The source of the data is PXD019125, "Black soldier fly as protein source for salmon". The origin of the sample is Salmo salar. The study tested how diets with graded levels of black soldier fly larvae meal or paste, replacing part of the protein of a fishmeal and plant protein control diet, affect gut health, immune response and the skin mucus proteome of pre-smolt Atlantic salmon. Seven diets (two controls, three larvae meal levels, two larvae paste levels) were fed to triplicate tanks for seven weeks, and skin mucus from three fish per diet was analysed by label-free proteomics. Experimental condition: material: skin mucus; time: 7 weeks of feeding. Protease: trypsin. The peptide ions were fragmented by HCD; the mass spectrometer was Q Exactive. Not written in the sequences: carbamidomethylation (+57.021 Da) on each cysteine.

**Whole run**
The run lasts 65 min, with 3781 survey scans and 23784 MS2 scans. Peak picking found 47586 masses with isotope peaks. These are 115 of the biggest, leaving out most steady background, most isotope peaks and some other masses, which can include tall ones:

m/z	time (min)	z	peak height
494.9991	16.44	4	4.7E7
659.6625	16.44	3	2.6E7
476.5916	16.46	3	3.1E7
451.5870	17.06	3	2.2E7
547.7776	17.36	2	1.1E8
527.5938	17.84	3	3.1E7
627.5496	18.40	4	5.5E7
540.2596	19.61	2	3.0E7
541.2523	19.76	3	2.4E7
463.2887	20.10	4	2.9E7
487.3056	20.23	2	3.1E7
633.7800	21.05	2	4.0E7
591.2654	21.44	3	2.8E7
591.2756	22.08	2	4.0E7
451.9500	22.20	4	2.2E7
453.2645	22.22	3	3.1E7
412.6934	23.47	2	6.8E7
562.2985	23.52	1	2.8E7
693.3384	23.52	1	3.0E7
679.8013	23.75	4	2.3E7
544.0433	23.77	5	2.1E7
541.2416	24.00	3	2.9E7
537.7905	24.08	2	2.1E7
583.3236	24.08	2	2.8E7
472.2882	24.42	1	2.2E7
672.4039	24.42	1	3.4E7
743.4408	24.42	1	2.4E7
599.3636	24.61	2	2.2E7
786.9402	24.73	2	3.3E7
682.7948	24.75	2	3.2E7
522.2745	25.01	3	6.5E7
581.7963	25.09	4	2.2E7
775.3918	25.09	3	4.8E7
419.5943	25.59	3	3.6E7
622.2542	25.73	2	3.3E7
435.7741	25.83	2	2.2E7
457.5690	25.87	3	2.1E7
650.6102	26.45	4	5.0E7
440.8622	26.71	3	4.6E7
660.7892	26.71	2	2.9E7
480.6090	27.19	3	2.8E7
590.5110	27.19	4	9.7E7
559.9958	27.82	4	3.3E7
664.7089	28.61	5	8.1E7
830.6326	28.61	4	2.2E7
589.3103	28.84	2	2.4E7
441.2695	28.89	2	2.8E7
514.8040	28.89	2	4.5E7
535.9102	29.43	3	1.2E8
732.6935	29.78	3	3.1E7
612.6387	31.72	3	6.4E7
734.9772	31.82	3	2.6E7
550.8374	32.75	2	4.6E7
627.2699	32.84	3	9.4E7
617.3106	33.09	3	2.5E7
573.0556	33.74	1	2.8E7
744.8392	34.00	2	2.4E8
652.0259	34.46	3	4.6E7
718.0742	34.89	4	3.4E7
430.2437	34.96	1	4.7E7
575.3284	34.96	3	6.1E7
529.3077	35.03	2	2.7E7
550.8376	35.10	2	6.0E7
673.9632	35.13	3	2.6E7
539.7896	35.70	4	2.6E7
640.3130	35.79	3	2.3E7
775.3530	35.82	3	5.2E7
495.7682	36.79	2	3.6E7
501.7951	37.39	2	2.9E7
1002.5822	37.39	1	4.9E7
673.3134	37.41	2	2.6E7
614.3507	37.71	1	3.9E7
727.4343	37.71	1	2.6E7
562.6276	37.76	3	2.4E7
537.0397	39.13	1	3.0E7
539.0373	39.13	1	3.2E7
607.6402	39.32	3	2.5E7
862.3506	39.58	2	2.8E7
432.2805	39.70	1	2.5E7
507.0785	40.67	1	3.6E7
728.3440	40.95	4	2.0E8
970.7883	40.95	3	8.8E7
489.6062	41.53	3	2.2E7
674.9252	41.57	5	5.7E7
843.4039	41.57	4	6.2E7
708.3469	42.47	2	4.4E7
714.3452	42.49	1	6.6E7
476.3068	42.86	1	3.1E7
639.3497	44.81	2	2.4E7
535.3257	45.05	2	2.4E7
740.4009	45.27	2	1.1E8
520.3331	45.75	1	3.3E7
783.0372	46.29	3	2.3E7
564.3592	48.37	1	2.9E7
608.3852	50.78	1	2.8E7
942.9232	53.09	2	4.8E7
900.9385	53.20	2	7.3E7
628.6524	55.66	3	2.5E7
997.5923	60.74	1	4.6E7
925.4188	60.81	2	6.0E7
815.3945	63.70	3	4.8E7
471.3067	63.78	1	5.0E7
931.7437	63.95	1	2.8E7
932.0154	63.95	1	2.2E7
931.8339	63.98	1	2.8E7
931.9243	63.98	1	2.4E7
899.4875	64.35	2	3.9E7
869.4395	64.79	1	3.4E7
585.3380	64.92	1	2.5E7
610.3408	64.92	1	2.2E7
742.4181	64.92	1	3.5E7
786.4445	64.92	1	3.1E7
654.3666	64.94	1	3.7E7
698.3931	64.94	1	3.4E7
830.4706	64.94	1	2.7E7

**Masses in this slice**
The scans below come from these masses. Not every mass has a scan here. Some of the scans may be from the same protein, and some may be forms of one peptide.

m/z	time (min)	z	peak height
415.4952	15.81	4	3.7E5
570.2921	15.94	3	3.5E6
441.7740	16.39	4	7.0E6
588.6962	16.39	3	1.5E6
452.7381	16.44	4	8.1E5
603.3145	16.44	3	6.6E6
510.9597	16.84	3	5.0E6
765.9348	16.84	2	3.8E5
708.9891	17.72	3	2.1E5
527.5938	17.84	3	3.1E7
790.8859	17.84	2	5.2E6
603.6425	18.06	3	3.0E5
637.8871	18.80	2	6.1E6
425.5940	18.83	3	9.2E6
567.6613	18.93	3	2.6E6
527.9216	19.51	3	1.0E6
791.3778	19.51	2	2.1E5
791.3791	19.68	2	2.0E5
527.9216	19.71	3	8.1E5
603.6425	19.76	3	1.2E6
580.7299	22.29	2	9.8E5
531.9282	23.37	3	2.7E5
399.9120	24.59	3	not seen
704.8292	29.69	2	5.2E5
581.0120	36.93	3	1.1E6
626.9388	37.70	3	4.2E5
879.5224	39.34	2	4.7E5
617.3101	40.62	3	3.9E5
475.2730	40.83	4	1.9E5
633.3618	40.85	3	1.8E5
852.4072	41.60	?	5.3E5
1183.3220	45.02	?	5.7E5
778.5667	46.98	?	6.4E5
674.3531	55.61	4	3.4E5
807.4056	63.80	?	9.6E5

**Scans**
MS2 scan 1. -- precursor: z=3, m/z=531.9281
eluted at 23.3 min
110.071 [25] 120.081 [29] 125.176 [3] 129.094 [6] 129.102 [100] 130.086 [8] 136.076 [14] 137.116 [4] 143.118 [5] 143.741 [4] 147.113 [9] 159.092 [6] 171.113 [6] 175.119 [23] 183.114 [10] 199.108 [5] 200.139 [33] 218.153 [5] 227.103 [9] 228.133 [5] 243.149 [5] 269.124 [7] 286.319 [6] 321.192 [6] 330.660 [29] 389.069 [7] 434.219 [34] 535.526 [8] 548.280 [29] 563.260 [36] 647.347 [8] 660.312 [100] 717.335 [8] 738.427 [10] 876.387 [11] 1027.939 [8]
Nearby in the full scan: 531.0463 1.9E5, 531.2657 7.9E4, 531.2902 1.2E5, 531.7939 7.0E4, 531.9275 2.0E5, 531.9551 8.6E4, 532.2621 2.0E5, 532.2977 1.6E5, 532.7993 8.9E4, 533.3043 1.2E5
Peptide: GKGFSAVADTPEMQR
Certainty: 99%
Source protein: LIM and SH3 domain protein 1 (LOC106607249, A0A1S3S575)
Ion assignments:
F immonium	120.081
int. AV-CO	143.118
int. AV	171.113
y1	175.119
int. TP	199.108
int. PE	227.103
y5^2	330.660
y3	434.219
b6	548.280
y4	563.260
b7	647.347
y5	660.312
y7	876.387

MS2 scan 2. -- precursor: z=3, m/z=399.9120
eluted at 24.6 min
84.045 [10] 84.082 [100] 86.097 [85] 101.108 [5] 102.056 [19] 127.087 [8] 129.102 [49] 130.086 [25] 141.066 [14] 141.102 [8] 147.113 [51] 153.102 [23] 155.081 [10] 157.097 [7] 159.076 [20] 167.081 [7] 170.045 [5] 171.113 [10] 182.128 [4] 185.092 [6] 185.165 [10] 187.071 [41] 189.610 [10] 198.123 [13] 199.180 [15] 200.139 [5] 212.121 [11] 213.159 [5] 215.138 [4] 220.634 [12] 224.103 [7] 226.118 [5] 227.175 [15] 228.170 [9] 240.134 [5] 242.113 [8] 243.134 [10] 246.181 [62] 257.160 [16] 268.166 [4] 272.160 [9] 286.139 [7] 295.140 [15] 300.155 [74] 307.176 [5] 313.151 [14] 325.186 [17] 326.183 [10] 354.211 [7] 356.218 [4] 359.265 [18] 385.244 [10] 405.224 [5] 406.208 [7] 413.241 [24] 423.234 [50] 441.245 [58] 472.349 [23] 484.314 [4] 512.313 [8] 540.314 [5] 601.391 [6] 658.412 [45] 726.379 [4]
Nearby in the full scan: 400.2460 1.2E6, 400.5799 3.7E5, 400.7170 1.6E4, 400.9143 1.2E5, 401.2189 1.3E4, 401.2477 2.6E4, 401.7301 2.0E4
Peptide: KAGPSVGELIVK
Certainty: 99%
Source protein: Histone H1-like (LOC123725480, A0ABM3CL54)
Ion assignments:
E-H2O immonium	84.045
K-NH3 immonium	84.082
L/I immonium	86.097
a1	101.108
E immonium	102.056
int. GP-CO	127.087
y1-H2O	129.102
y1-NH3	130.086
y1	147.113
int. GP	155.081
int. VG	157.097
int. GE-CO	159.076
int. PS-H2O	167.081
b2-H2O	182.128
int. PS	185.092
int. IV-CO	185.165
int. GE	187.071
int. LI-CO	199.180
b2	200.139
b5-H2O^2	212.121
int. IV	213.159
int. EL-CO	215.138
int. GPS-H2O	224.103
int. AGP	226.118
int. LI	227.175
y2-H2O	228.170
b3-NH3	240.134
int. GPS	242.113
int. EL	243.134
y2	246.181
b3	257.160
int. VGE	286.139
int. GEL	300.155
int. AGPS	313.151
b4	354.211
int. ELI	356.218
y3	359.265
int. GELI	413.241
b5-H2O	423.234
b5	441.245
y4	472.349
b6	540.314
y5	601.391
y6	658.412
b8	726.379

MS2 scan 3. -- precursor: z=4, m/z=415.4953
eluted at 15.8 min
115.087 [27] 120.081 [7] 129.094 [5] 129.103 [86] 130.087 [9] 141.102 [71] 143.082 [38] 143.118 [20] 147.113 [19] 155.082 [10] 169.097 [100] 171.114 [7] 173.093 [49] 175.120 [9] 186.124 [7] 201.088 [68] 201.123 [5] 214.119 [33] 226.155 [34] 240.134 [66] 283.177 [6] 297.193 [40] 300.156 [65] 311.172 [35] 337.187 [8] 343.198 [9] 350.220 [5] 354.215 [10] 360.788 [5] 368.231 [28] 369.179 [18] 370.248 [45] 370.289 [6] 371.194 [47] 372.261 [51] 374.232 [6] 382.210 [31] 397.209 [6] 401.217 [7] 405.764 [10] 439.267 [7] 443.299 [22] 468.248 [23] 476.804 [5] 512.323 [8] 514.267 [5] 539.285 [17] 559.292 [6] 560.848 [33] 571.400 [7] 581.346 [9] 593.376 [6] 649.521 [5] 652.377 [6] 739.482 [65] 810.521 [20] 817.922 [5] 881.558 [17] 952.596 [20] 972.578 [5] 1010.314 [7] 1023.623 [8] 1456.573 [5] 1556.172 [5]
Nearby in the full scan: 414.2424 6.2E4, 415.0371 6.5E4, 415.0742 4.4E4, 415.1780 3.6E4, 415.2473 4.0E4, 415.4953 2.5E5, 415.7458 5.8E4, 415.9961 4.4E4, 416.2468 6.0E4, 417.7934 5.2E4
Peptide: AEVAPAPAAAAPAKAPKK
Certainty: 99%
Source protein: Histone H1-like (LOC123725480, A0ABM3CL54)
Ion assignments:
int. AA-CO	115.087
y1-H2O	129.103
y1-NH3	130.087
int. AP-CO	141.102
int. AA	143.082
int. VA-CO	143.118
y1	147.113
int. AP	169.097
int. VA	171.114
a2	173.093
b2	201.088
int. AAA	214.119
int. PK	226.155
int. APA	240.134
int. PAK	297.193
b3	300.156
int. APAA	311.172
int. APAP	337.187
a4	343.198
int. APAK	368.231
y7^2	370.248
b4	371.194
y3	372.261
y12^3	374.232
int. PAAAA	382.210
int. EVAP	397.209
y8^2	405.764
y4	443.299
b5	468.248
y10^2	476.804
y11^2	512.323
b6	539.285
y12^2	560.848
y5	571.400
int. PAKAPK	593.376
y7	739.482
y8	810.521
y9	881.558
y10	952.596
y11	1023.623

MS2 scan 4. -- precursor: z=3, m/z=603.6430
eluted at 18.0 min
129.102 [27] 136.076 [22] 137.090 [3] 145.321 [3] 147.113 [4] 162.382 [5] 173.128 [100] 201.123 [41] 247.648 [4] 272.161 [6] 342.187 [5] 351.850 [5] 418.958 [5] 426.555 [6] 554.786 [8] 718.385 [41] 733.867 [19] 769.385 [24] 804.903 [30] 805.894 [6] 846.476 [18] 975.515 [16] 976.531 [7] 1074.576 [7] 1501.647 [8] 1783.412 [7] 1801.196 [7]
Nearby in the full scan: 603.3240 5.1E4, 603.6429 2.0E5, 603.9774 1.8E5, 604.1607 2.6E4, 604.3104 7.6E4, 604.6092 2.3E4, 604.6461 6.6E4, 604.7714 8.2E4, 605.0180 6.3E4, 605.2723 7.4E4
Peptide: SLAAGGYDVEKN[Deamidated]NSRVK
Certainty: 50%
Competing matches: SLAAGGYDVEKNN[Deamidated]SRVK (confidence 25%); SLAAGGYDVEKNNSR[Deamidated]VK (confidence 20%)
Localization is not certain.
Source protein: Histone H1-like (LOC123725480, A0ABM3CL54)
Ion assignments, taking the likeliest candidate:
y1-H2O	129.102
Y immonium	136.076
y1	147.113
a2	173.128
b2	201.123
b3	272.161
y6	718.385
y13^2	733.867
y14^2	769.385
y15^2	804.903
y7	846.476
y8	975.515

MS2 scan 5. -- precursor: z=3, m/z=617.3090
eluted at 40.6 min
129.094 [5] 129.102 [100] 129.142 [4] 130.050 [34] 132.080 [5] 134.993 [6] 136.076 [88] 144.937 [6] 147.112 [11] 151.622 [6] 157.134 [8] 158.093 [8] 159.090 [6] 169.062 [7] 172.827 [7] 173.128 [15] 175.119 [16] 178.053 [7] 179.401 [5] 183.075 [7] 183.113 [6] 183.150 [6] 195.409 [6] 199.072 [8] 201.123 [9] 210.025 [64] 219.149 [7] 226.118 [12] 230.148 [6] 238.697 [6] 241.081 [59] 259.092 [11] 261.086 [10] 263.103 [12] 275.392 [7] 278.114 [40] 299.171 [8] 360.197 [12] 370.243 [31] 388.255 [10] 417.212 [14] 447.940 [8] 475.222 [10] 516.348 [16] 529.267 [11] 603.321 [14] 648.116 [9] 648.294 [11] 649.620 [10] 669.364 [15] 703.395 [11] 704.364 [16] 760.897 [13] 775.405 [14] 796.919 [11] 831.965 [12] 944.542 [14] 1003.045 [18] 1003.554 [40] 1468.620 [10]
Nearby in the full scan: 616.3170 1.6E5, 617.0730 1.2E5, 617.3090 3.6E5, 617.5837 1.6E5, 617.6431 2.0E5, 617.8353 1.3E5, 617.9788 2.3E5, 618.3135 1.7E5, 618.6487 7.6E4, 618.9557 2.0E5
Peptide: [Acetyl]-SEADFDKAAEEVKQLK
Certainty: 90%
Source protein: Acyl-CoA-binding protein (ACBP, B5XDW0)
Ion assignments:
y1-H2O	129.102
b1	130.050
y1	147.112
b2-H2O	241.081
b2	259.092
y3-H2O	370.243
y3	388.255
y4	516.348
y12^2	703.395
y13^2	760.897
y8	944.542

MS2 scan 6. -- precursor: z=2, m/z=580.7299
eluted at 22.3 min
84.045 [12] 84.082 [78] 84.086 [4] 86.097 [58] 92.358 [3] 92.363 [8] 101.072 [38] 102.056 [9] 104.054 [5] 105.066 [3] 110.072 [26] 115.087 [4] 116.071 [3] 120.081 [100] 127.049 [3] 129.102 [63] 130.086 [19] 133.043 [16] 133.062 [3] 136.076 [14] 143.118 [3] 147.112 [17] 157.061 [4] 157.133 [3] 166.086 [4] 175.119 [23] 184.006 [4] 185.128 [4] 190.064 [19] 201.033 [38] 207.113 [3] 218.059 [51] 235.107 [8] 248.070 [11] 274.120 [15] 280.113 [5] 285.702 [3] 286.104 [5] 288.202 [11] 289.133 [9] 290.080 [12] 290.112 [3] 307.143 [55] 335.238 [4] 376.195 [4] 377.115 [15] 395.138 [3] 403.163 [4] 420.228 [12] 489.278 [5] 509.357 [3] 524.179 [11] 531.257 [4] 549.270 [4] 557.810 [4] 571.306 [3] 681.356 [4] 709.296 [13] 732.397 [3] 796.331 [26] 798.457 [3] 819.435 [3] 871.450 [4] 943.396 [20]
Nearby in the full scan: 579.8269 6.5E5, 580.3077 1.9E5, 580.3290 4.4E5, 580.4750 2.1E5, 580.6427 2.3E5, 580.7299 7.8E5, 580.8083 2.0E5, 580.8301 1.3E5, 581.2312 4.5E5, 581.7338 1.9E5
Peptide: GCFSCEICK
Certainty: 99%
Source protein: LIM and SH3 domain protein 1 (LOC106607249, A0A1S3S575)
Ion assignments:
E-H2O immonium	84.045
K-NH3 immonium	84.082
L/I immonium	86.097
E immonium	102.056
F immonium	120.081
y1-H2O	129.102
y1-NH3	130.086
C(cam) immonium	133.043
y1	147.112
a2	190.064
int. FS-CO	207.113
b2	218.059
int. FS	235.107
int. SC	248.070
int. IC	274.120
y2-H2O	289.133
int. CE	290.080
y2-NH3	290.112
y2	307.143
int. SCE	377.115
int. CFS	395.138
int. CEI	403.163
y3	420.228
int. FSCE	524.179
y4-H2O	531.257
y4	549.270
y5	709.296
y6	796.331
y7	943.396

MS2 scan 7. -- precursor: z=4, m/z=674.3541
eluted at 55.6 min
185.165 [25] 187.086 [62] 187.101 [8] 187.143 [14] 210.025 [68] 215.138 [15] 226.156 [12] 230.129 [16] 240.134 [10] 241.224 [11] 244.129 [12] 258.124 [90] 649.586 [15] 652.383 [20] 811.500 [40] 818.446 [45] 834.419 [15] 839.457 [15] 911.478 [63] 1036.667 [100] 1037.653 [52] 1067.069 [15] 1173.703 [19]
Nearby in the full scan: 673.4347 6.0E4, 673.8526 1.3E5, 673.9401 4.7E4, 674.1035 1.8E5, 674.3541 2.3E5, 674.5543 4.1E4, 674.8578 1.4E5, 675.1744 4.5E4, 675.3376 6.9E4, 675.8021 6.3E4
Peptide: AWVWNTLADFADEHPKPELLAIR selected as M+2
Certainty: 90%
Source protein: Ran-specific GTPase-activating protein (RANG, B9EPI2)
Ion assignments:
int. TL-CO	187.143
int. TL	215.138
int. PK	226.156
a2	230.129
b2	258.124
y7	811.500
y14^2	818.446
y16^2	911.478
y10	1173.703

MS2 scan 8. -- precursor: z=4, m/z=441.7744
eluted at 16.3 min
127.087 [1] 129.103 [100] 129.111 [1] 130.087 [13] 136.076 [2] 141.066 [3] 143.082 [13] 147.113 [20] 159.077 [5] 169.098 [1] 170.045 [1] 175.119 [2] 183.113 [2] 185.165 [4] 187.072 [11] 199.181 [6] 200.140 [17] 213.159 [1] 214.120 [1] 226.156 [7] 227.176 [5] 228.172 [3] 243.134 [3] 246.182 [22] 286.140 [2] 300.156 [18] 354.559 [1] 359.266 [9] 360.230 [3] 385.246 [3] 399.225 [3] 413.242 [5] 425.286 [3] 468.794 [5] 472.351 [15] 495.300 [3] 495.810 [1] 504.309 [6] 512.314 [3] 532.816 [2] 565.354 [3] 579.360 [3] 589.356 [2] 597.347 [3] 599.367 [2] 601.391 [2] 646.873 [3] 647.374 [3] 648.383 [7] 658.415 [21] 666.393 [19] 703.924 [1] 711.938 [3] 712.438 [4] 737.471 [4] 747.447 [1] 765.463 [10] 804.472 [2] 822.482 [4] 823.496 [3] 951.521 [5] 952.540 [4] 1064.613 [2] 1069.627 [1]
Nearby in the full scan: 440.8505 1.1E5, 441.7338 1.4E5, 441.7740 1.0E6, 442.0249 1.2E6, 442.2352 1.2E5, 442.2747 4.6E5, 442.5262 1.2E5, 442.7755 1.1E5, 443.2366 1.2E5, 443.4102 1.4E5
Relative to scan 2, the neutral mass is about 566.35 Da heavier. Recurring here: scan 2's y1, y2, y3, y4, y5 and y6.
Peptide: AAAKPKKAGPSVGELIVK
Certainty: 99%
Source protein: Histone H1-like (LOC123725480, A0ABM3CL54)
Ion assignments:
y1-H2O	129.103
y1-NH3	130.087
b2	143.082
y1	147.113
b3	214.120
y2-H2O	228.172
y2	246.182
int. VGE	286.140
int. GEL	300.156
y3	359.266
int. VGEL	399.225
int. GELI	413.242
int. AKPK	425.286
y4	472.351
b11-H2O^2	495.300
b11^2	504.309
int. PKKAGP	579.360
y12^2	599.367
y5	601.391
b14^2	646.873
b14^2 13C	647.374
y6	658.415
y14^2	711.938
y14^2 13C	712.438
y11	1069.627

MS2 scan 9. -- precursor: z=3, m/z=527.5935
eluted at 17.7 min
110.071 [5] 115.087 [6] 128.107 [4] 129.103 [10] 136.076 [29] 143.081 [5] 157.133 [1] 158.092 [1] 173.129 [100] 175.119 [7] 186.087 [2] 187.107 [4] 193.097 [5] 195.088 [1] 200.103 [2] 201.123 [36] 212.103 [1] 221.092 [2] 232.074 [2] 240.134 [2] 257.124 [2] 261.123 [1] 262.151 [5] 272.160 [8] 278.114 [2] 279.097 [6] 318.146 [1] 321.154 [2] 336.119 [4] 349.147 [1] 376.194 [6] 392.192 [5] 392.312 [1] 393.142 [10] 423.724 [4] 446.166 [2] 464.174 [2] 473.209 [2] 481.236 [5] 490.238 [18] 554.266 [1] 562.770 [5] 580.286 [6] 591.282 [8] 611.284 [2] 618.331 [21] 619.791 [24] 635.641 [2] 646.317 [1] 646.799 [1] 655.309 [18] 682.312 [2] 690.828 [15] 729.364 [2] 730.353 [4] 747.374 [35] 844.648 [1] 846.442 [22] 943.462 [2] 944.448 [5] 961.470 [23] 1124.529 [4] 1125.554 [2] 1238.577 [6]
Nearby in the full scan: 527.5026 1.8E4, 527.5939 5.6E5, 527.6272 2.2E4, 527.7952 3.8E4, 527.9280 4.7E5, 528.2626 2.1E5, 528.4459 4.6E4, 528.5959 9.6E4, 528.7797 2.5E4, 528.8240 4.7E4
Peptide: SLAAGGYDVEKNNSR
Certainty: 99%
Source protein: Histone H1-like (LOC123725480, A0ABM3CL54)
Ion assignments:
int. AA-CO	115.087
Y immonium	136.076
int. AA	143.081
y1-NH3	158.092
a2	173.129
y1	175.119
int. AGG	186.087
int. GY-CO	193.097
int. AAG	200.103
b2	201.123
int. GY	221.092
int. AAGG	257.124
y2	262.151
b3	272.160
int. GGY	278.114
int. YD	279.097
int. GYD	336.119
y3	376.194
int. GGYD	393.142
y7^2	423.724
y4-NH3	473.209
y8^2	481.236
y4	490.238
y9^2	562.770
y10^2	591.282
y11-NH3^2	611.284
y5	618.331
y11^2	619.791
y12-NH3^2	646.799
y12^2	655.309
y13-NH3^2	682.312
y13^2	690.828
y6-H2O	729.364
y6-NH3	730.353
y6	747.374
y7	846.442
y8-H2O	943.462
y8-NH3	944.448
y8	961.470
y9	1124.529
y11	1238.577

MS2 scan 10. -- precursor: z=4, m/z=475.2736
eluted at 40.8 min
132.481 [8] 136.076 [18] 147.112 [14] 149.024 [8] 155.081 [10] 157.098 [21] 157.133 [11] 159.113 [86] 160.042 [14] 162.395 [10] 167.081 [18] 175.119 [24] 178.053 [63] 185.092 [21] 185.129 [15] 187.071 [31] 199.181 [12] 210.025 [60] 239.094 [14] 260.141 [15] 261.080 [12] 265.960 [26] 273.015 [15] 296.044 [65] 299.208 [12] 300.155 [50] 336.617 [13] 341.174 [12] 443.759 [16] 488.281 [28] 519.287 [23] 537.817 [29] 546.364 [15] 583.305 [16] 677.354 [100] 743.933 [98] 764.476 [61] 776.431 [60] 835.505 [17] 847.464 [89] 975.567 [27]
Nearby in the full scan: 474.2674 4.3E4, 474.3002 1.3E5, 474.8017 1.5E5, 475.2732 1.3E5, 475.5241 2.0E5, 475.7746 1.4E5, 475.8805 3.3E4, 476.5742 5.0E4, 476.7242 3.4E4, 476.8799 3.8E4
Peptide: AGPSVGELIVKAVSASKER
Certainty: 90%
Source protein: Histone H1-like (LOC123725480, A0ABM3CL54)
Ion assignments:
y1	175.119
int. VKA	299.208
int. GEL	300.155
y9^2	488.281
y4	519.287
y10^2	537.817
int. PSVGEL	583.305
y6	677.354
y14^2	743.933
y7	776.431
y8	847.464
y9	975.567

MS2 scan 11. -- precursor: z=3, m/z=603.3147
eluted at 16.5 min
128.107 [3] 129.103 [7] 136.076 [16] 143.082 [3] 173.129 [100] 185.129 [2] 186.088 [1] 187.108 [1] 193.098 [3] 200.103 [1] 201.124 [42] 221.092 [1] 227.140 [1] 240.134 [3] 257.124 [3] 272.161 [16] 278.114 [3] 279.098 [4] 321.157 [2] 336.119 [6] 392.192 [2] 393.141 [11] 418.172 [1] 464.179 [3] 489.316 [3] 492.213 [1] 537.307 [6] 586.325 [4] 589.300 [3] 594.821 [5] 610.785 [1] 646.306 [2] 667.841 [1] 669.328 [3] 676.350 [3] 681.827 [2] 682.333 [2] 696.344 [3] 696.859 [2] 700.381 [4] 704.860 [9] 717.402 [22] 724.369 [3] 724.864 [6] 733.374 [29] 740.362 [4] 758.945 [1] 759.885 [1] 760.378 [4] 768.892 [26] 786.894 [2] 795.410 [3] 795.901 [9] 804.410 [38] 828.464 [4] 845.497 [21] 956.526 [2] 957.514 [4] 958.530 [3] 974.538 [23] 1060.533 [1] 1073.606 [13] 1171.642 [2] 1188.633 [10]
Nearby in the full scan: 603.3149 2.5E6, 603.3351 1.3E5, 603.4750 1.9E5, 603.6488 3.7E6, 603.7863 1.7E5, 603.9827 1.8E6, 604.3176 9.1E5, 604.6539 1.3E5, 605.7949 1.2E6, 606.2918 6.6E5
Against scan 9, this peptide measures about 227.16 Da heavier. Recurring here: scan 9's b2 and b3. Moved by the same mass: that scan's y2 to 489.316 (y4 here), y4 to 717.402 (y6 here), y5 to 845.497 (y7 here), y6 to 974.538 (y8 here), y7 to 1073.606 (y9 here).
Peptide: SLAAGGYDVEKNNSRVK
Certainty: 99%
Source protein: Histone H1-like (LOC123725480, A0ABM3CL54)
Ion assignments:
y1-H2O	129.103
Y immonium	136.076
int. AA	143.082
a2	173.129
int. LA	185.129
int. AGG	186.088
int. GY-CO	193.098
int. AAG	200.103
b2	201.124
int. GY	221.092
int. AAGG	257.124
b3	272.161
int. GGY	278.114
int. YD	279.098
int. GYD	336.119
int. GGYD	393.141
y4	489.316
y9^2	537.307
y5-NH3	586.325
y10^2	594.821
y11-NH3^2	667.841
y11^2	676.350
y12-NH3^2	696.344
y12^2	704.860
y6	717.402
y13-H2O^2	724.369
y13-NH3^2	724.864
y13^2	733.374
y14-H2O^2	759.885
y14-NH3^2	760.378
y14^2	768.892
y15-H2O^2	795.410
y15-NH3^2	795.901
y15^2	804.410
y7-NH3	828.464
y7	845.497
y8-H2O	956.526
y8-NH3	957.514
y8	974.538
y9	1073.606
y10	1188.633

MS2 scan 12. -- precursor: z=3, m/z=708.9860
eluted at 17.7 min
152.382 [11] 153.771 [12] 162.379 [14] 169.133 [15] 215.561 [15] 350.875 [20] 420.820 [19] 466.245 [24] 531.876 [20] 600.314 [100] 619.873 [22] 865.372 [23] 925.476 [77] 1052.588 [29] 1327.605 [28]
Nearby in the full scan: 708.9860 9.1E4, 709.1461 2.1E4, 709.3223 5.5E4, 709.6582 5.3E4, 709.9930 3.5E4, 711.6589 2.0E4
Peptide: SHAAVCTACQNPVEPEAQR
Certainty: 60%
Source protein: Testin (tes, A0A1S3KS32), if the peptide is right
Ion assignments:
b5	466.245
y5	600.314
y8	925.476
y11	1327.605

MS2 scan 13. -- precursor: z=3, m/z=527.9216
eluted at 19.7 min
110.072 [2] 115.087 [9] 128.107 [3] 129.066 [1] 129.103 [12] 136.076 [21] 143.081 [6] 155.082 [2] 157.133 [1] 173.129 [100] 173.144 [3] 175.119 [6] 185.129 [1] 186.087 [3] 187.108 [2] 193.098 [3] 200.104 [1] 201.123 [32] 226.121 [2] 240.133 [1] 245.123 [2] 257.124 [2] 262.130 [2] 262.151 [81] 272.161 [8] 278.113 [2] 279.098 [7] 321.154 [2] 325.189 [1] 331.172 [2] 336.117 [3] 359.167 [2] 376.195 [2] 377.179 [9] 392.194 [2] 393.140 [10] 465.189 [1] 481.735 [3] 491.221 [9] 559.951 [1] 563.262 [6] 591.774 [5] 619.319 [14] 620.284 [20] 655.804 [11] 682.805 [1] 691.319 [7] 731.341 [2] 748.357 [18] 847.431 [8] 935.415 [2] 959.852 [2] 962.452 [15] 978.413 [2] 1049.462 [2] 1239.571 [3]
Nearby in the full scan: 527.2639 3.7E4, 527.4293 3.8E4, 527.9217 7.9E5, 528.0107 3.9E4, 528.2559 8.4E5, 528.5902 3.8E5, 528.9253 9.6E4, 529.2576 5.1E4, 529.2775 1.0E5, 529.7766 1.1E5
Against scan 9, the neutral mass is about 0.98 Da heavier. Recurring here: that scan's b2, b3, y1 and y2. Moved by the same mass: scan 9's y3 to 377.179, y4 to 491.221, y5 to 619.319, y6 to 748.357, y7 to 847.431.
Peptide: SLAAGGYDVEKNN[Deamidated]SR
Certainty: 95%
Source protein: Histone H1-like (LOC123725480, A0ABM3CL54)
Ion assignments:
int. AA-CO	115.087
int. AG	129.066
Y immonium	136.076
int. AA	143.081
int. LA-CO	157.133
a2	173.129
y1	175.119
int. LA	185.129
int. AGG	186.087
int. AAG	200.104
b2	201.123
y2-NH3	245.123
int. AAGG	257.124
y2	262.151
b3	272.161
int. GGY	278.113
int. YD	279.098
b4-H2O	325.189
int. GYD	336.117
y3-H2O	359.167
y3	377.179
int. GGYD	393.140
y8^2	481.735
y4	491.221
y9^2	563.262
y10^2	591.774
y5	619.319
y11^2	620.284
y12^2	655.804
y13-NH3^2	682.805
y13^2	691.319
y6-NH3	731.341
y6	748.357
y7	847.431
y8	962.452
y11	1239.571

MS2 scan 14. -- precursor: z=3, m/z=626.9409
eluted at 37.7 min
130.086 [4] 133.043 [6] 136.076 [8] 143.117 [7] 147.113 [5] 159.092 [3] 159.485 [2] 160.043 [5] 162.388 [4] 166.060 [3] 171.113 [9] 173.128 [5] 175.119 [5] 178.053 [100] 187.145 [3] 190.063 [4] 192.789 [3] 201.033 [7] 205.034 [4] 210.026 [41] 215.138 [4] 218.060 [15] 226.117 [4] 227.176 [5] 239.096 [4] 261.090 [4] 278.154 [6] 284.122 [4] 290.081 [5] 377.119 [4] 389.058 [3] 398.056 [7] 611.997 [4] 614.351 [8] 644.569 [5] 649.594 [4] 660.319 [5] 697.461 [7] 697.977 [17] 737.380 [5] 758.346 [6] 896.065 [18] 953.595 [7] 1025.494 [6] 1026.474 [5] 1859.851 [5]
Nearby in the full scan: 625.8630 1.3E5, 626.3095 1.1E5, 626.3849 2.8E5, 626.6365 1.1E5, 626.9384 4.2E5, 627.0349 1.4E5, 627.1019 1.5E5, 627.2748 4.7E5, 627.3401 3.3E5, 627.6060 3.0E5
Relative to scan 6, the neutral mass is about 718.36 Da heavier. The peaks in common include that scan's b2 and y1. Shifted by that mass: that scan's y2 to 1025.494 (y8 here).
Peptide: GCFSCEICKMTLNMK
Certainty: 90%
Source protein: LIM and SH3 domain protein 1 (LOC106607249, A0A1S3S575)
Ion assignments:
y1-NH3	130.086
C(cam) immonium	133.043
y1	147.113
a2	190.063
b2	218.060
y2	278.154
y8	1025.494

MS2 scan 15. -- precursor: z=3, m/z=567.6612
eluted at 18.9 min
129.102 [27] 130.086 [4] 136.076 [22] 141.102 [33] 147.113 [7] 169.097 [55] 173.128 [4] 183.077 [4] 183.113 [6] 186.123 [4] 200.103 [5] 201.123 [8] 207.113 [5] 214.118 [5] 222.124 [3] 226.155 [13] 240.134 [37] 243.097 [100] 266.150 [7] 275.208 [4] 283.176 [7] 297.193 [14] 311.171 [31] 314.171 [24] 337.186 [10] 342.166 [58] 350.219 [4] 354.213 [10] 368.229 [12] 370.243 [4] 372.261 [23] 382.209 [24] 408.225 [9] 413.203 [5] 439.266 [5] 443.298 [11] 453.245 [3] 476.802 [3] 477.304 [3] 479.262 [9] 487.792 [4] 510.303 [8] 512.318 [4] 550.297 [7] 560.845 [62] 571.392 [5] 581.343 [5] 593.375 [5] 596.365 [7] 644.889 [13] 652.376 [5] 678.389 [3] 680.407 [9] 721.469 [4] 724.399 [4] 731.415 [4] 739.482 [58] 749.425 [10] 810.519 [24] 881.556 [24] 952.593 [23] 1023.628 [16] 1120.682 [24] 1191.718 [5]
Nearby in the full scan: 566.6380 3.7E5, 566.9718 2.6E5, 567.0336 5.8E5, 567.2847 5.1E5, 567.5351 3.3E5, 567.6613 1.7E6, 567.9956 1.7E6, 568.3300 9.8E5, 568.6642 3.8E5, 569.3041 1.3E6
Against scan 3, this peptide measures about 42.01 Da heavier. The peaks in common include scan 3's y7^2, y8, y9, y10, y10^2, y11, y11^2 and y12^2. Moved by the same mass: that scan's b2 to 243.097, b3 to 342.166, b4 to 413.203.
Peptide: [Acetyl]-AEVAPAPAAAAPAKAPKK
Certainty: 99%
Source protein: Histone H1-like (LOC123725480, A0ABM3CL54)
Ion assignments:
y1-H2O	129.102
y1-NH3	130.086
int. AP-CO	141.102
y1	147.113
int. AP	169.097
int. AAA	214.118
int. PK	226.155
int. APA	240.134
b2	243.097
int. PAP	266.150
y2	275.208
int. PAK	297.193
int. APAA	311.171
a3	314.171
int. APAP	337.186
b3	342.166
int. APAK	368.229
y7^2	370.243
y3	372.261
int. PAAAA	382.209
int. PAPAA	408.225
b4	413.203
y4	443.298
y10^2	476.802
y10^2 13C	477.304
int. PAPAAA	479.262
y11^2	512.318
y12^2	560.845
y5	571.392
int. PAKAPK	593.375
y13^2	596.365
y14^2	644.889
y15^2	680.407
y7	739.482
y8	810.519
y9	881.556
y10	952.593
y11	1023.628
y12	1120.682
y13	1191.718

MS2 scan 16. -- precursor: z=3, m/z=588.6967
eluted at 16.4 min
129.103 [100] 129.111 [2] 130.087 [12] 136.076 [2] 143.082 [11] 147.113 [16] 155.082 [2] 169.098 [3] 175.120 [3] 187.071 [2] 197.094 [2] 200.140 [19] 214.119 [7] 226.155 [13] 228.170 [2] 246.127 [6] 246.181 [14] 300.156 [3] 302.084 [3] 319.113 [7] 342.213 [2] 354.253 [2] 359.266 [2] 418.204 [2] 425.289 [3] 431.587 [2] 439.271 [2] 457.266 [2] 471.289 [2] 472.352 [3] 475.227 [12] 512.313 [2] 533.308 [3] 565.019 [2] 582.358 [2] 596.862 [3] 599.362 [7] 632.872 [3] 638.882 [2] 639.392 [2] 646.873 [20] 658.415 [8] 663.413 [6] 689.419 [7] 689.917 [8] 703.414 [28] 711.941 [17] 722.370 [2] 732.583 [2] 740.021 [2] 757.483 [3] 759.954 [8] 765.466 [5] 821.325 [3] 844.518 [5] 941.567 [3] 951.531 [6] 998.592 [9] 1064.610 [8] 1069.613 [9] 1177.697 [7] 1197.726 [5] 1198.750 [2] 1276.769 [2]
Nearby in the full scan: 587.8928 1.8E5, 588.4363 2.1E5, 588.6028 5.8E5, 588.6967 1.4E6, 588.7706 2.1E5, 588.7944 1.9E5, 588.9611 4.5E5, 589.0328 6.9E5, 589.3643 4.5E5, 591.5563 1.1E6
The same neutral mass as scan 8, at another charge and at about the same time. The peaks in common include that scan's b14^2, y1, y2, y3, y4, y6, y12^2 and y14^2.
Peptide: AAAKPKKAGPSVGELIVK
Certainty: 99%
Source protein: Histone H1-like (LOC123725480, A0ABM3CL54)
Ion assignments:
y1-H2O	129.103
y1-NH3	130.087
b2	143.082
y1	147.113
int. GP	155.082
int. GE	187.071
int. AK	200.140
b3	214.119
int. KP	226.155
y2-H2O	228.170
y2	246.181
int. GEL	300.156
b4	342.213
int. KPK	354.253
y3	359.266
int. AKPK	425.289
b5	439.271
y9^2	471.289
y4	472.352
y17^3	565.019
b13^2	582.358
y12^2	599.362
b14^2	646.873
y6	658.415
y13^2	663.413
b15^2	703.414
y14^2	711.941
y7	757.483
b16^2	759.954
y8	844.518
y9	941.567
y10	998.592
y12	1197.726

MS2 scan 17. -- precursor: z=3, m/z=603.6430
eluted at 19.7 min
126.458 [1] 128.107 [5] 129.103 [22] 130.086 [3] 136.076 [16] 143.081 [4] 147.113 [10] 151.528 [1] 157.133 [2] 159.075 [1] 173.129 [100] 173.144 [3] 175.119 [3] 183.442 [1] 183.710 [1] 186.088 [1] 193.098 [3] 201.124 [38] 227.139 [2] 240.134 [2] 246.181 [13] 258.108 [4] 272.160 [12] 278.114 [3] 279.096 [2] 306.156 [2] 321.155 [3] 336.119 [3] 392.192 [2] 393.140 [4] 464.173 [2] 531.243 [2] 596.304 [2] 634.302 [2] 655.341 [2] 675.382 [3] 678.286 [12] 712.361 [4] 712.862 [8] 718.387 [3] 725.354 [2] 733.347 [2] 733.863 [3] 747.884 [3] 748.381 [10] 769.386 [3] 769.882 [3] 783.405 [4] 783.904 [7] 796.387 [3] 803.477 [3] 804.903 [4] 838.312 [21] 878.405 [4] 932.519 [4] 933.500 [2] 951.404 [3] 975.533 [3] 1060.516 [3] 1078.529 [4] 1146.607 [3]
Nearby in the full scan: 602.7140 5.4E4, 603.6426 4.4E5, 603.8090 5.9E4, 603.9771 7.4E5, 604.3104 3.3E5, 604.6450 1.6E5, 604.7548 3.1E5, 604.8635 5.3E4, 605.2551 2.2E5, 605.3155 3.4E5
Compared with scan 11, the neutral mass is about 0.98 Da heavier. Shared peaks include scan 11's b2 and b3. Shifted by that mass, divided by the ion's charge: scan 11's y6 to 718.387, y8 to 975.533, y13^2 to 733.863, y14^2 to 769.386, y15^2 to 804.903.
Peptide: SLAAGGYDVEKNNSR[Deamidated]VK
Certainty: 70%
Source protein: Histone H1-like (LOC123725480, A0ABM3CL54), if the peptide is right
Ion assignments:
y1-H2O	129.103
y1-NH3	130.086
Y immonium	136.076
int. AA	143.081
y1	147.113
a2	173.129
int. AGG	186.088
b2	201.124
y2	246.181
b3	272.160
int. GGY	278.114
int. YD	279.096
int. GYD	336.119
int. GGYD	393.140
y6	718.387
y13-NH3^2	725.354
y13^2	733.863
y14^2	769.386
y14^2 13C	769.882
y15-NH3^2	796.387
y15^2	804.903
y8	975.533

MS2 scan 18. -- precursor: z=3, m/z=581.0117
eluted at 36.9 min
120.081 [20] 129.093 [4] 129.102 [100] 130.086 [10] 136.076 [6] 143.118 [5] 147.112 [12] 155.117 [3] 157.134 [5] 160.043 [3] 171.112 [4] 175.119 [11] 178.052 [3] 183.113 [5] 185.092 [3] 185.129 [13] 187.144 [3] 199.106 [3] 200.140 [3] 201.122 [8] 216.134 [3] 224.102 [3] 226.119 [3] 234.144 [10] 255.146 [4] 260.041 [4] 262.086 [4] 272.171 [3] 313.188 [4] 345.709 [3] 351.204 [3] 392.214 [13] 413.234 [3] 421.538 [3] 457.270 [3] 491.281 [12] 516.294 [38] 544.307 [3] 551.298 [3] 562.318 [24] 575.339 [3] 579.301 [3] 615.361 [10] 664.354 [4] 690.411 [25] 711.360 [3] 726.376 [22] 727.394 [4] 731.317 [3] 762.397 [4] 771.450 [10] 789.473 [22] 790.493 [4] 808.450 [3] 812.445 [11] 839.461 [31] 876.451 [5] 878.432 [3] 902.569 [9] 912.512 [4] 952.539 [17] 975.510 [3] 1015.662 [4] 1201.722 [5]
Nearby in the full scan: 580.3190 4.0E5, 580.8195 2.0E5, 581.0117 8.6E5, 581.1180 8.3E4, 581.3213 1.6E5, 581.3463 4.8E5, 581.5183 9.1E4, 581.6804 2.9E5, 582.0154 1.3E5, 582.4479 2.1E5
Against scan 2, the neutral mass is about 543.30 Da heavier. Recurring here: scan 2's b2, b8 and y1. Shifted by that mass: that scan's y2 to 789.473 (y8 here), y3 to 902.569 (y9 here), y4 to 1015.662 (y10 here), y6 to 1201.722 (y12 here).
Peptide: KAGPSVGELIVKAVSASK
Certainty: 99%
Source protein: Histone H1-like (LOC123725480, A0ABM3CL54)
Ion assignments:
b3-H2O^2	120.081
y1-H2O	129.102
y1-NH3	130.086
int. AV-CO	143.118
y1	147.112
int. AV	171.112
b2-NH3	183.113
int. PS	185.092
b2	200.140
y2-H2O	216.134
int. AGP	226.119
y2	234.144
y7^2	345.709
y4	392.214
y5	491.281
y6-H2O	544.307
y6	562.318
precursor-NH3^3	575.339
y7	690.411
b8	726.376
y16^2	771.450
y8	789.473
b9	839.461
y9	902.569
b10	952.539
y10	1015.662
y12	1201.722

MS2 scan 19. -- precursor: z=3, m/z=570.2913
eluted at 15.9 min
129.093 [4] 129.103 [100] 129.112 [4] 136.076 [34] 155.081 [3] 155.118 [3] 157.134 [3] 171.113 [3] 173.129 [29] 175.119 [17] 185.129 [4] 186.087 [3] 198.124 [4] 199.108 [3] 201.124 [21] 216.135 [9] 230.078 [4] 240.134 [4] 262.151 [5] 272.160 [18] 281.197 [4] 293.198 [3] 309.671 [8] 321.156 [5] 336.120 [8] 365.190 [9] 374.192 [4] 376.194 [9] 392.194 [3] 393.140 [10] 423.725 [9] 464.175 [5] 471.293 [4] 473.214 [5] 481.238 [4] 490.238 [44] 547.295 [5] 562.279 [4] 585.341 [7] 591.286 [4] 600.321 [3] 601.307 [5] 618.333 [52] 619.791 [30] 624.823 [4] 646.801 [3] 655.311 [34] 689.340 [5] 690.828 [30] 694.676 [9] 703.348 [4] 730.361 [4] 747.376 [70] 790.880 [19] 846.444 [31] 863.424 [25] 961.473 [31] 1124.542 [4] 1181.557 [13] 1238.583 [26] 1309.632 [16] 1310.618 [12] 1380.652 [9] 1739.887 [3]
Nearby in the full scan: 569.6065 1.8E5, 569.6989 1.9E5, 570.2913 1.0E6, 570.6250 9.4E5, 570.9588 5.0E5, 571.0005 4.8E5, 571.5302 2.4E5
Against scan 9, the neutral mass is about 128.09 Da heavier. The peaks in common include that scan's y8, y8^2, y9, y10^2, y11, y11^2, y12^2 and y13^2.
Peptide: KSLAAGGYDVEKNNSR
Certainty: 99%
Source protein: Histone H1-like (LOC123725480, A0ABM3CL54)
Ion assignments:
R immonium	129.112
Y immonium	136.076
int. LA-CO	157.134
int. SL-CO	173.129
y1	175.119
int. LA	185.129
int. AGG	186.087
b2-H2O	198.124
b2-NH3	199.108
int. SL	201.124
b2	216.135
y2	262.151
int. SLA	272.160
y5^2	309.671
int. GYD	336.120
y6-H2O^2	365.190
y6^2	374.192
y3	376.194
int. GGYD	393.140
y7^2	423.725
b5	471.293
y4-NH3	473.214
y8^2	481.238
y4	490.238
b7	585.341
y10^2	591.286
y5-H2O	600.321
y5-NH3	601.307
y5	618.333
y11^2	619.791
y12-NH3^2	646.801
y12^2	655.311
y13^2	690.828
y6	747.376
y15^2	790.880
y7	846.444
b9	863.424
y8	961.473
y9	1124.542
y10	1181.557
y11	1238.583
y13	1380.652

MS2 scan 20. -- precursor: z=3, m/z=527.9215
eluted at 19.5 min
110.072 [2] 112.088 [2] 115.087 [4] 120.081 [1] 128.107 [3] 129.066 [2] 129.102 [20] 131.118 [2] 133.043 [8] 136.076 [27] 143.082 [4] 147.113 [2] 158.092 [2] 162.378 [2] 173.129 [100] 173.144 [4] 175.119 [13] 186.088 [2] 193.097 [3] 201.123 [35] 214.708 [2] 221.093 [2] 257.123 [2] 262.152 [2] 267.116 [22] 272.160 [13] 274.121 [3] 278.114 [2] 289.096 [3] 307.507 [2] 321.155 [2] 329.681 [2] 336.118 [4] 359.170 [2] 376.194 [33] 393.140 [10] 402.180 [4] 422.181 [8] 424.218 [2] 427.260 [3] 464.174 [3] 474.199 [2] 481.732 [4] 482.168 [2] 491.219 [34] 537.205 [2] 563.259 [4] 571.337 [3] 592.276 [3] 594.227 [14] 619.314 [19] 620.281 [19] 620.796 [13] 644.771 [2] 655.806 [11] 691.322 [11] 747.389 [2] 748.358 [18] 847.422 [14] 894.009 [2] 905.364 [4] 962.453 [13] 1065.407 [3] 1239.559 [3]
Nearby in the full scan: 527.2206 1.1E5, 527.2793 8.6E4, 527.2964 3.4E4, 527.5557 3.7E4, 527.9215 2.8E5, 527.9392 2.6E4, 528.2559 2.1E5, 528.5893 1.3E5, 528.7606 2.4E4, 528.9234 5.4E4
The same precursor as scan 13 and at about the same time. A modification may sit on another residue here, which would move the fragments between the two sites. Shared peaks include that scan's y7, y8, y8^2, y9^2, y11, y11^2, y12^2 and y13^2.
Peptide: SLAAGGYDVEKN[Deamidated]NSR
Certainty: 95%
Source protein: Histone H1-like (LOC123725480, A0ABM3CL54)
Ion assignments:
R-NH3 immonium	112.088
int. AA-CO	115.087
int. AG	129.066
Y immonium	136.076
int. AA	143.082
y1-NH3	158.092
a2	173.129
y1	175.119
int. AGG	186.088
int. GY-CO	193.097
b2	201.123
int. GY	221.093
int. AAGG	257.123
y2	262.152
b3	272.160
int. GGY	278.114
int. GYD	336.118
y3-NH3	359.170
y3	376.194
int. GGYD	393.140
y7^2	424.218
y4-NH3	474.199
y8^2	481.732
y4	491.219
y9^2	563.259
y5	619.314
y11^2	620.281
y12^2	655.806
y13^2	691.322
y6	748.358
y7	847.422
y8	962.453
y11	1239.559

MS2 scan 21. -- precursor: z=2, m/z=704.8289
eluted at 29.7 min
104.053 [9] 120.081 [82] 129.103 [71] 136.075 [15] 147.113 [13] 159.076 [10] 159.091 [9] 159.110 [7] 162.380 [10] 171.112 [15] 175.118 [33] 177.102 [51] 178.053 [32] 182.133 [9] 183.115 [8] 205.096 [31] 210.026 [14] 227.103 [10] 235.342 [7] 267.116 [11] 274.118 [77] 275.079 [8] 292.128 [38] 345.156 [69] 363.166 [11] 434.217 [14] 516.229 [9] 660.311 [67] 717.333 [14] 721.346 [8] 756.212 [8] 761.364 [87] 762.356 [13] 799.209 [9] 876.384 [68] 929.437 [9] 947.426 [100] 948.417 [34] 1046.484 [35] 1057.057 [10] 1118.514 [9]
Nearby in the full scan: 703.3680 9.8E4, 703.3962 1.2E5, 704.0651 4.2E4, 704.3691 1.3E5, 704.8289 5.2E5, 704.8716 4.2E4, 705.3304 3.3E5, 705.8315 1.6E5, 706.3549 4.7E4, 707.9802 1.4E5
Relative to scan 1, this peptide measures about 185.12 Da lighter. Shared peaks include scan 1's y1, y3, y5 and y7. Shifted by that mass: that scan's b6 to 363.166 (b4 here).
Peptide: GFSAVADTPEMQR
Certainty: 99%
Source protein: LIM and SH3 domain protein 1 (LOC106607249, A0A1S3S575)
Ion assignments:
M immonium	104.053
F immonium	120.081
int. SA	159.076
int. AV	171.112
y1	175.118
a2	177.102
b2	205.096
int. PE	227.103
b3-H2O	274.118
b3	292.128
b4-H2O	345.156
b4	363.166
y3	434.217
y5	660.311
y6	761.364
y7	876.384
y8	947.426
y9	1046.484

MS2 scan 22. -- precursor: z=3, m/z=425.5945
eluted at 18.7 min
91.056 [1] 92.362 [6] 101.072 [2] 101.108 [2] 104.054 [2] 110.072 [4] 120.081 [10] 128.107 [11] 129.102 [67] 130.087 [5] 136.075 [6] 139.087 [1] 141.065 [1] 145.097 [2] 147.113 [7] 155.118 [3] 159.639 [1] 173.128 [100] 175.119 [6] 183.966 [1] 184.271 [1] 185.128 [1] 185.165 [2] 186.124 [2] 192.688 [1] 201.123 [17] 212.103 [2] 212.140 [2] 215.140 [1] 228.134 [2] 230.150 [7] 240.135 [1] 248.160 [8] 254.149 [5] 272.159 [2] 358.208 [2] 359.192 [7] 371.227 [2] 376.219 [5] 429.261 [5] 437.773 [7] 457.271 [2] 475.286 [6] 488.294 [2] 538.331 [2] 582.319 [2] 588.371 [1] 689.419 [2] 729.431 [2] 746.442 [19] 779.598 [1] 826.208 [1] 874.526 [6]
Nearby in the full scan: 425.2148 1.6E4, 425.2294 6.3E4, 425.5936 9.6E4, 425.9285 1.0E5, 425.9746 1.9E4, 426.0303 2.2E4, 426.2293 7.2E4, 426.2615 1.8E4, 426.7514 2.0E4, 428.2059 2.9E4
Peptide: SLVTKGTLVQTK
Certainty: 99%
Source protein: Histone H1-like (LOC123725480, A0ABM3CL54)
Ion assignments:
Q immonium	101.072
K immonium	101.108
y1-H2O	129.102
y1-NH3	130.087
y1	147.113
a2	173.128
int. KG	186.124
b2	201.123
int. TL	215.140
int. VQ	228.134
y2-H2O	230.150
y2	248.160
int. GTL-H2O	254.149
int. GTL	272.159
y3-H2O	358.208
y3-NH3	359.192
int. GTLV	371.227
y3	376.219
y8-NH3^2	429.261
y8^2	437.773
y4-H2O	457.271
y4	475.286
y9^2	488.294
y5	588.371
y6	689.419
y7	746.442
y8	874.526

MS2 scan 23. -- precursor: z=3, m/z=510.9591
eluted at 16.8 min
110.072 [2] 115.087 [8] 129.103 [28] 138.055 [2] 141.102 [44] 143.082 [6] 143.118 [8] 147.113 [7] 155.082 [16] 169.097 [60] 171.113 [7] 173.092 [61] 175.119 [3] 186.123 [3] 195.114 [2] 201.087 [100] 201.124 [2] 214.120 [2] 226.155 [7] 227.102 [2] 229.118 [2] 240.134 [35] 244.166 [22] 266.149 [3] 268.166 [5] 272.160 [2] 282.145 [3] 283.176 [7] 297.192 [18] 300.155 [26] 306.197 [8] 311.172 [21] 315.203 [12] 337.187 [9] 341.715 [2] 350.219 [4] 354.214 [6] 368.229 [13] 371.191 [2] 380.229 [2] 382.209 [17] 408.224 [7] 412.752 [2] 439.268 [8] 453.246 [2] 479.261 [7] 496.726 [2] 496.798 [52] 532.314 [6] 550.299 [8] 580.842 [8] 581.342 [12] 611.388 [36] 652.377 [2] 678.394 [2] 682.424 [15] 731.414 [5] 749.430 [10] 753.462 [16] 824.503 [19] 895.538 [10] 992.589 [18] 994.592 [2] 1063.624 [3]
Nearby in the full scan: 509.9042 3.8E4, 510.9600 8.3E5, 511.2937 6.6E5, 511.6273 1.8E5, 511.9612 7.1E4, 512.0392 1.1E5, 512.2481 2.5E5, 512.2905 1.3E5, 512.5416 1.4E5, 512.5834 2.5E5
Relative to scan 3, this peptide measures about 128.10 Da lighter. Recurring here: that scan's b2, b3, b4 and y1. Moved by the same mass, divided by the ion's charge: that scan's y3 to 244.166 (y2 here), y4 to 315.203 (y3 here), y7 to 611.388 (y6 here), y7^2 to 306.197 (y6^2 here), y8 to 682.424 (y7 here).
Peptide: AEVAPAPAAAAPAKAPK
Certainty: 99%
Source protein: Histone H1-like (LOC123725480, A0ABM3CL54)
Ion assignments:
int. AA-CO	115.087
y1-H2O	129.103
int. AP-CO	141.102
int. AA	143.082
int. VA-CO	143.118
y1	147.113
int. AP	169.097
int. VA	171.113
a2	173.092
b2	201.087
int. EV-CO	201.124
int. AAA	214.120
y2-H2O	226.155
int. EV	229.118
int. APA	240.134
y2	244.166
int. PAP	266.149
int. VAP	268.166
a3	272.160
b3-H2O	282.145
y3-H2O	297.192
b3	300.155
y6^2	306.197
int. APAA	311.172
y3	315.203
int. APAP	337.187
y7^2	341.715
int. APAK	368.229
b4	371.191
int. PAAAA	382.209
int. PAPAA	408.224
y9^2	412.752
int. PAPAAA	479.261
y11^2	496.798
y12^2	532.314
y13^2	580.842
y6	611.388
y7	682.424
y8	753.462
y9	824.503
y10	895.538
y11	992.589
y12	1063.624

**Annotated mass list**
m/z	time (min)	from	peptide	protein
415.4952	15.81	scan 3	AEVAPAPAAAAPAKAPKK	Histone H1-like (A0ABM3CL54)
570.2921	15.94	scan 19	KSLAAGGYDVEKNNSR	Histone H1-like (A0ABM3CL54)
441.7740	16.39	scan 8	AAAKPKKAGPSVGELIVK	Histone H1-like (A0ABM3CL54)
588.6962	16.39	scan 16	AAAKPKKAGPSVGELIVK	Histone H1-like (A0ABM3CL54)
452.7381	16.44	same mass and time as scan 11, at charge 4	SLAAGGYDVEKNNSRVK	Histone H1-like (A0ABM3CL54)
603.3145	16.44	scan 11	SLAAGGYDVEKNNSRVK	Histone H1-like (A0ABM3CL54)
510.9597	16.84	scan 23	AEVAPAPAAAAPAKAPK	Histone H1-like (A0ABM3CL54)
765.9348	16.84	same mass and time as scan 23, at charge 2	AEVAPAPAAAAPAKAPK	Histone H1-like (A0ABM3CL54)
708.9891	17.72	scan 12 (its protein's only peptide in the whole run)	SHAAVCTACQNPVEPEAQR (uncertain)	tes, if the peptide is right (rests on one peptide)
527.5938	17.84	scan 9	SLAAGGYDVEKNNSR	Histone H1-like (A0ABM3CL54)
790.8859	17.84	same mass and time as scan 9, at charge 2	SLAAGGYDVEKNNSR	Histone H1-like (A0ABM3CL54)
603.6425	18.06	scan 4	SLAAGGYDVEKN[Deamidated]NSRVK (site uncertain)	Histone H1-like (A0ABM3CL54)
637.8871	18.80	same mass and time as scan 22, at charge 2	SLVTKGTLVQTK	Histone H1-like (A0ABM3CL54)
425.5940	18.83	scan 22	SLVTKGTLVQTK	Histone H1-like (A0ABM3CL54)
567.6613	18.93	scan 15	[Acetyl]-AEVAPAPAAAAPAKAPKK	Histone H1-like (A0ABM3CL54)
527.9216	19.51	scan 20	SLAAGGYDVEKN[Deamidated]NSR	Histone H1-like (A0ABM3CL54)
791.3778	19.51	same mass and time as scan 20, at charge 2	SLAAGGYDVEKN[Deamidated]NSR	Histone H1-like (A0ABM3CL54)
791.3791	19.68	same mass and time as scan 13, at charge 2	SLAAGGYDVEKNN[Deamidated]SR	Histone H1-like (A0ABM3CL54)
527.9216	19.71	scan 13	SLAAGGYDVEKNN[Deamidated]SR	Histone H1-like (A0ABM3CL54)
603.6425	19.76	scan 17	SLAAGGYDVEKNNSR[Deamidated]VK (uncertain)	Histone H1-like (A0ABM3CL54), if the peptide is right
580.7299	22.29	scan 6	GCFSCEICK	LIM and SH3 domain protein 1 (A0A1S3S575)
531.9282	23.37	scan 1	GKGFSAVADTPEMQR	LIM and SH3 domain protein 1 (A0A1S3S575)
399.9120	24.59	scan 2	KAGPSVGELIVK	Histone H1-like (A0ABM3CL54)
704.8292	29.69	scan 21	GFSAVADTPEMQR	LIM and SH3 domain protein 1 (A0A1S3S575)
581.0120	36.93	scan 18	KAGPSVGELIVKAVSASK	Histone H1-like (A0ABM3CL54)
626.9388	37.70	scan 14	GCFSCEICKMTLNMK	LIM and SH3 domain protein 1 (A0A1S3S575)
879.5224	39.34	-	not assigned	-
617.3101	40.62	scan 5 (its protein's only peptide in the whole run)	[Acetyl]-SEADFDKAAEEVKQLK	ACBP (rests on one peptide)
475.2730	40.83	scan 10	AGPSVGELIVKAVSASKER	Histone H1-like (A0ABM3CL54)
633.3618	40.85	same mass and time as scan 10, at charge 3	AGPSVGELIVKAVSASKER	Histone H1-like (A0ABM3CL54)
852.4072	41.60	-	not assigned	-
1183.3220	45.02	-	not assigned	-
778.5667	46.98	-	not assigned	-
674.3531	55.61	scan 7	AWVWNTLADFADEHPKPELLAIR selected as M+2	RANG
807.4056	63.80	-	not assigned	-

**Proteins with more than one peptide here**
- Scans 1, 6, 14 and 21: 4 peptides of LIM and SH3 domain protein 1 (LOC106607249, A0A1S3S575). These scans cover residues 28-42 and 95-109 of its 242 residues.
- Scans 2, 3, 4, 8, 9, 10, 11, 13, 15, 16, 18, 19, 20, 22 and 23: 10 peptides of Histone H1-like (LOC123725480, A0ABM3CL54). These scans cover residues 46-63, 65-90, 100-117 and 122-133 of its 251 residues. Scan 17 may belong here too.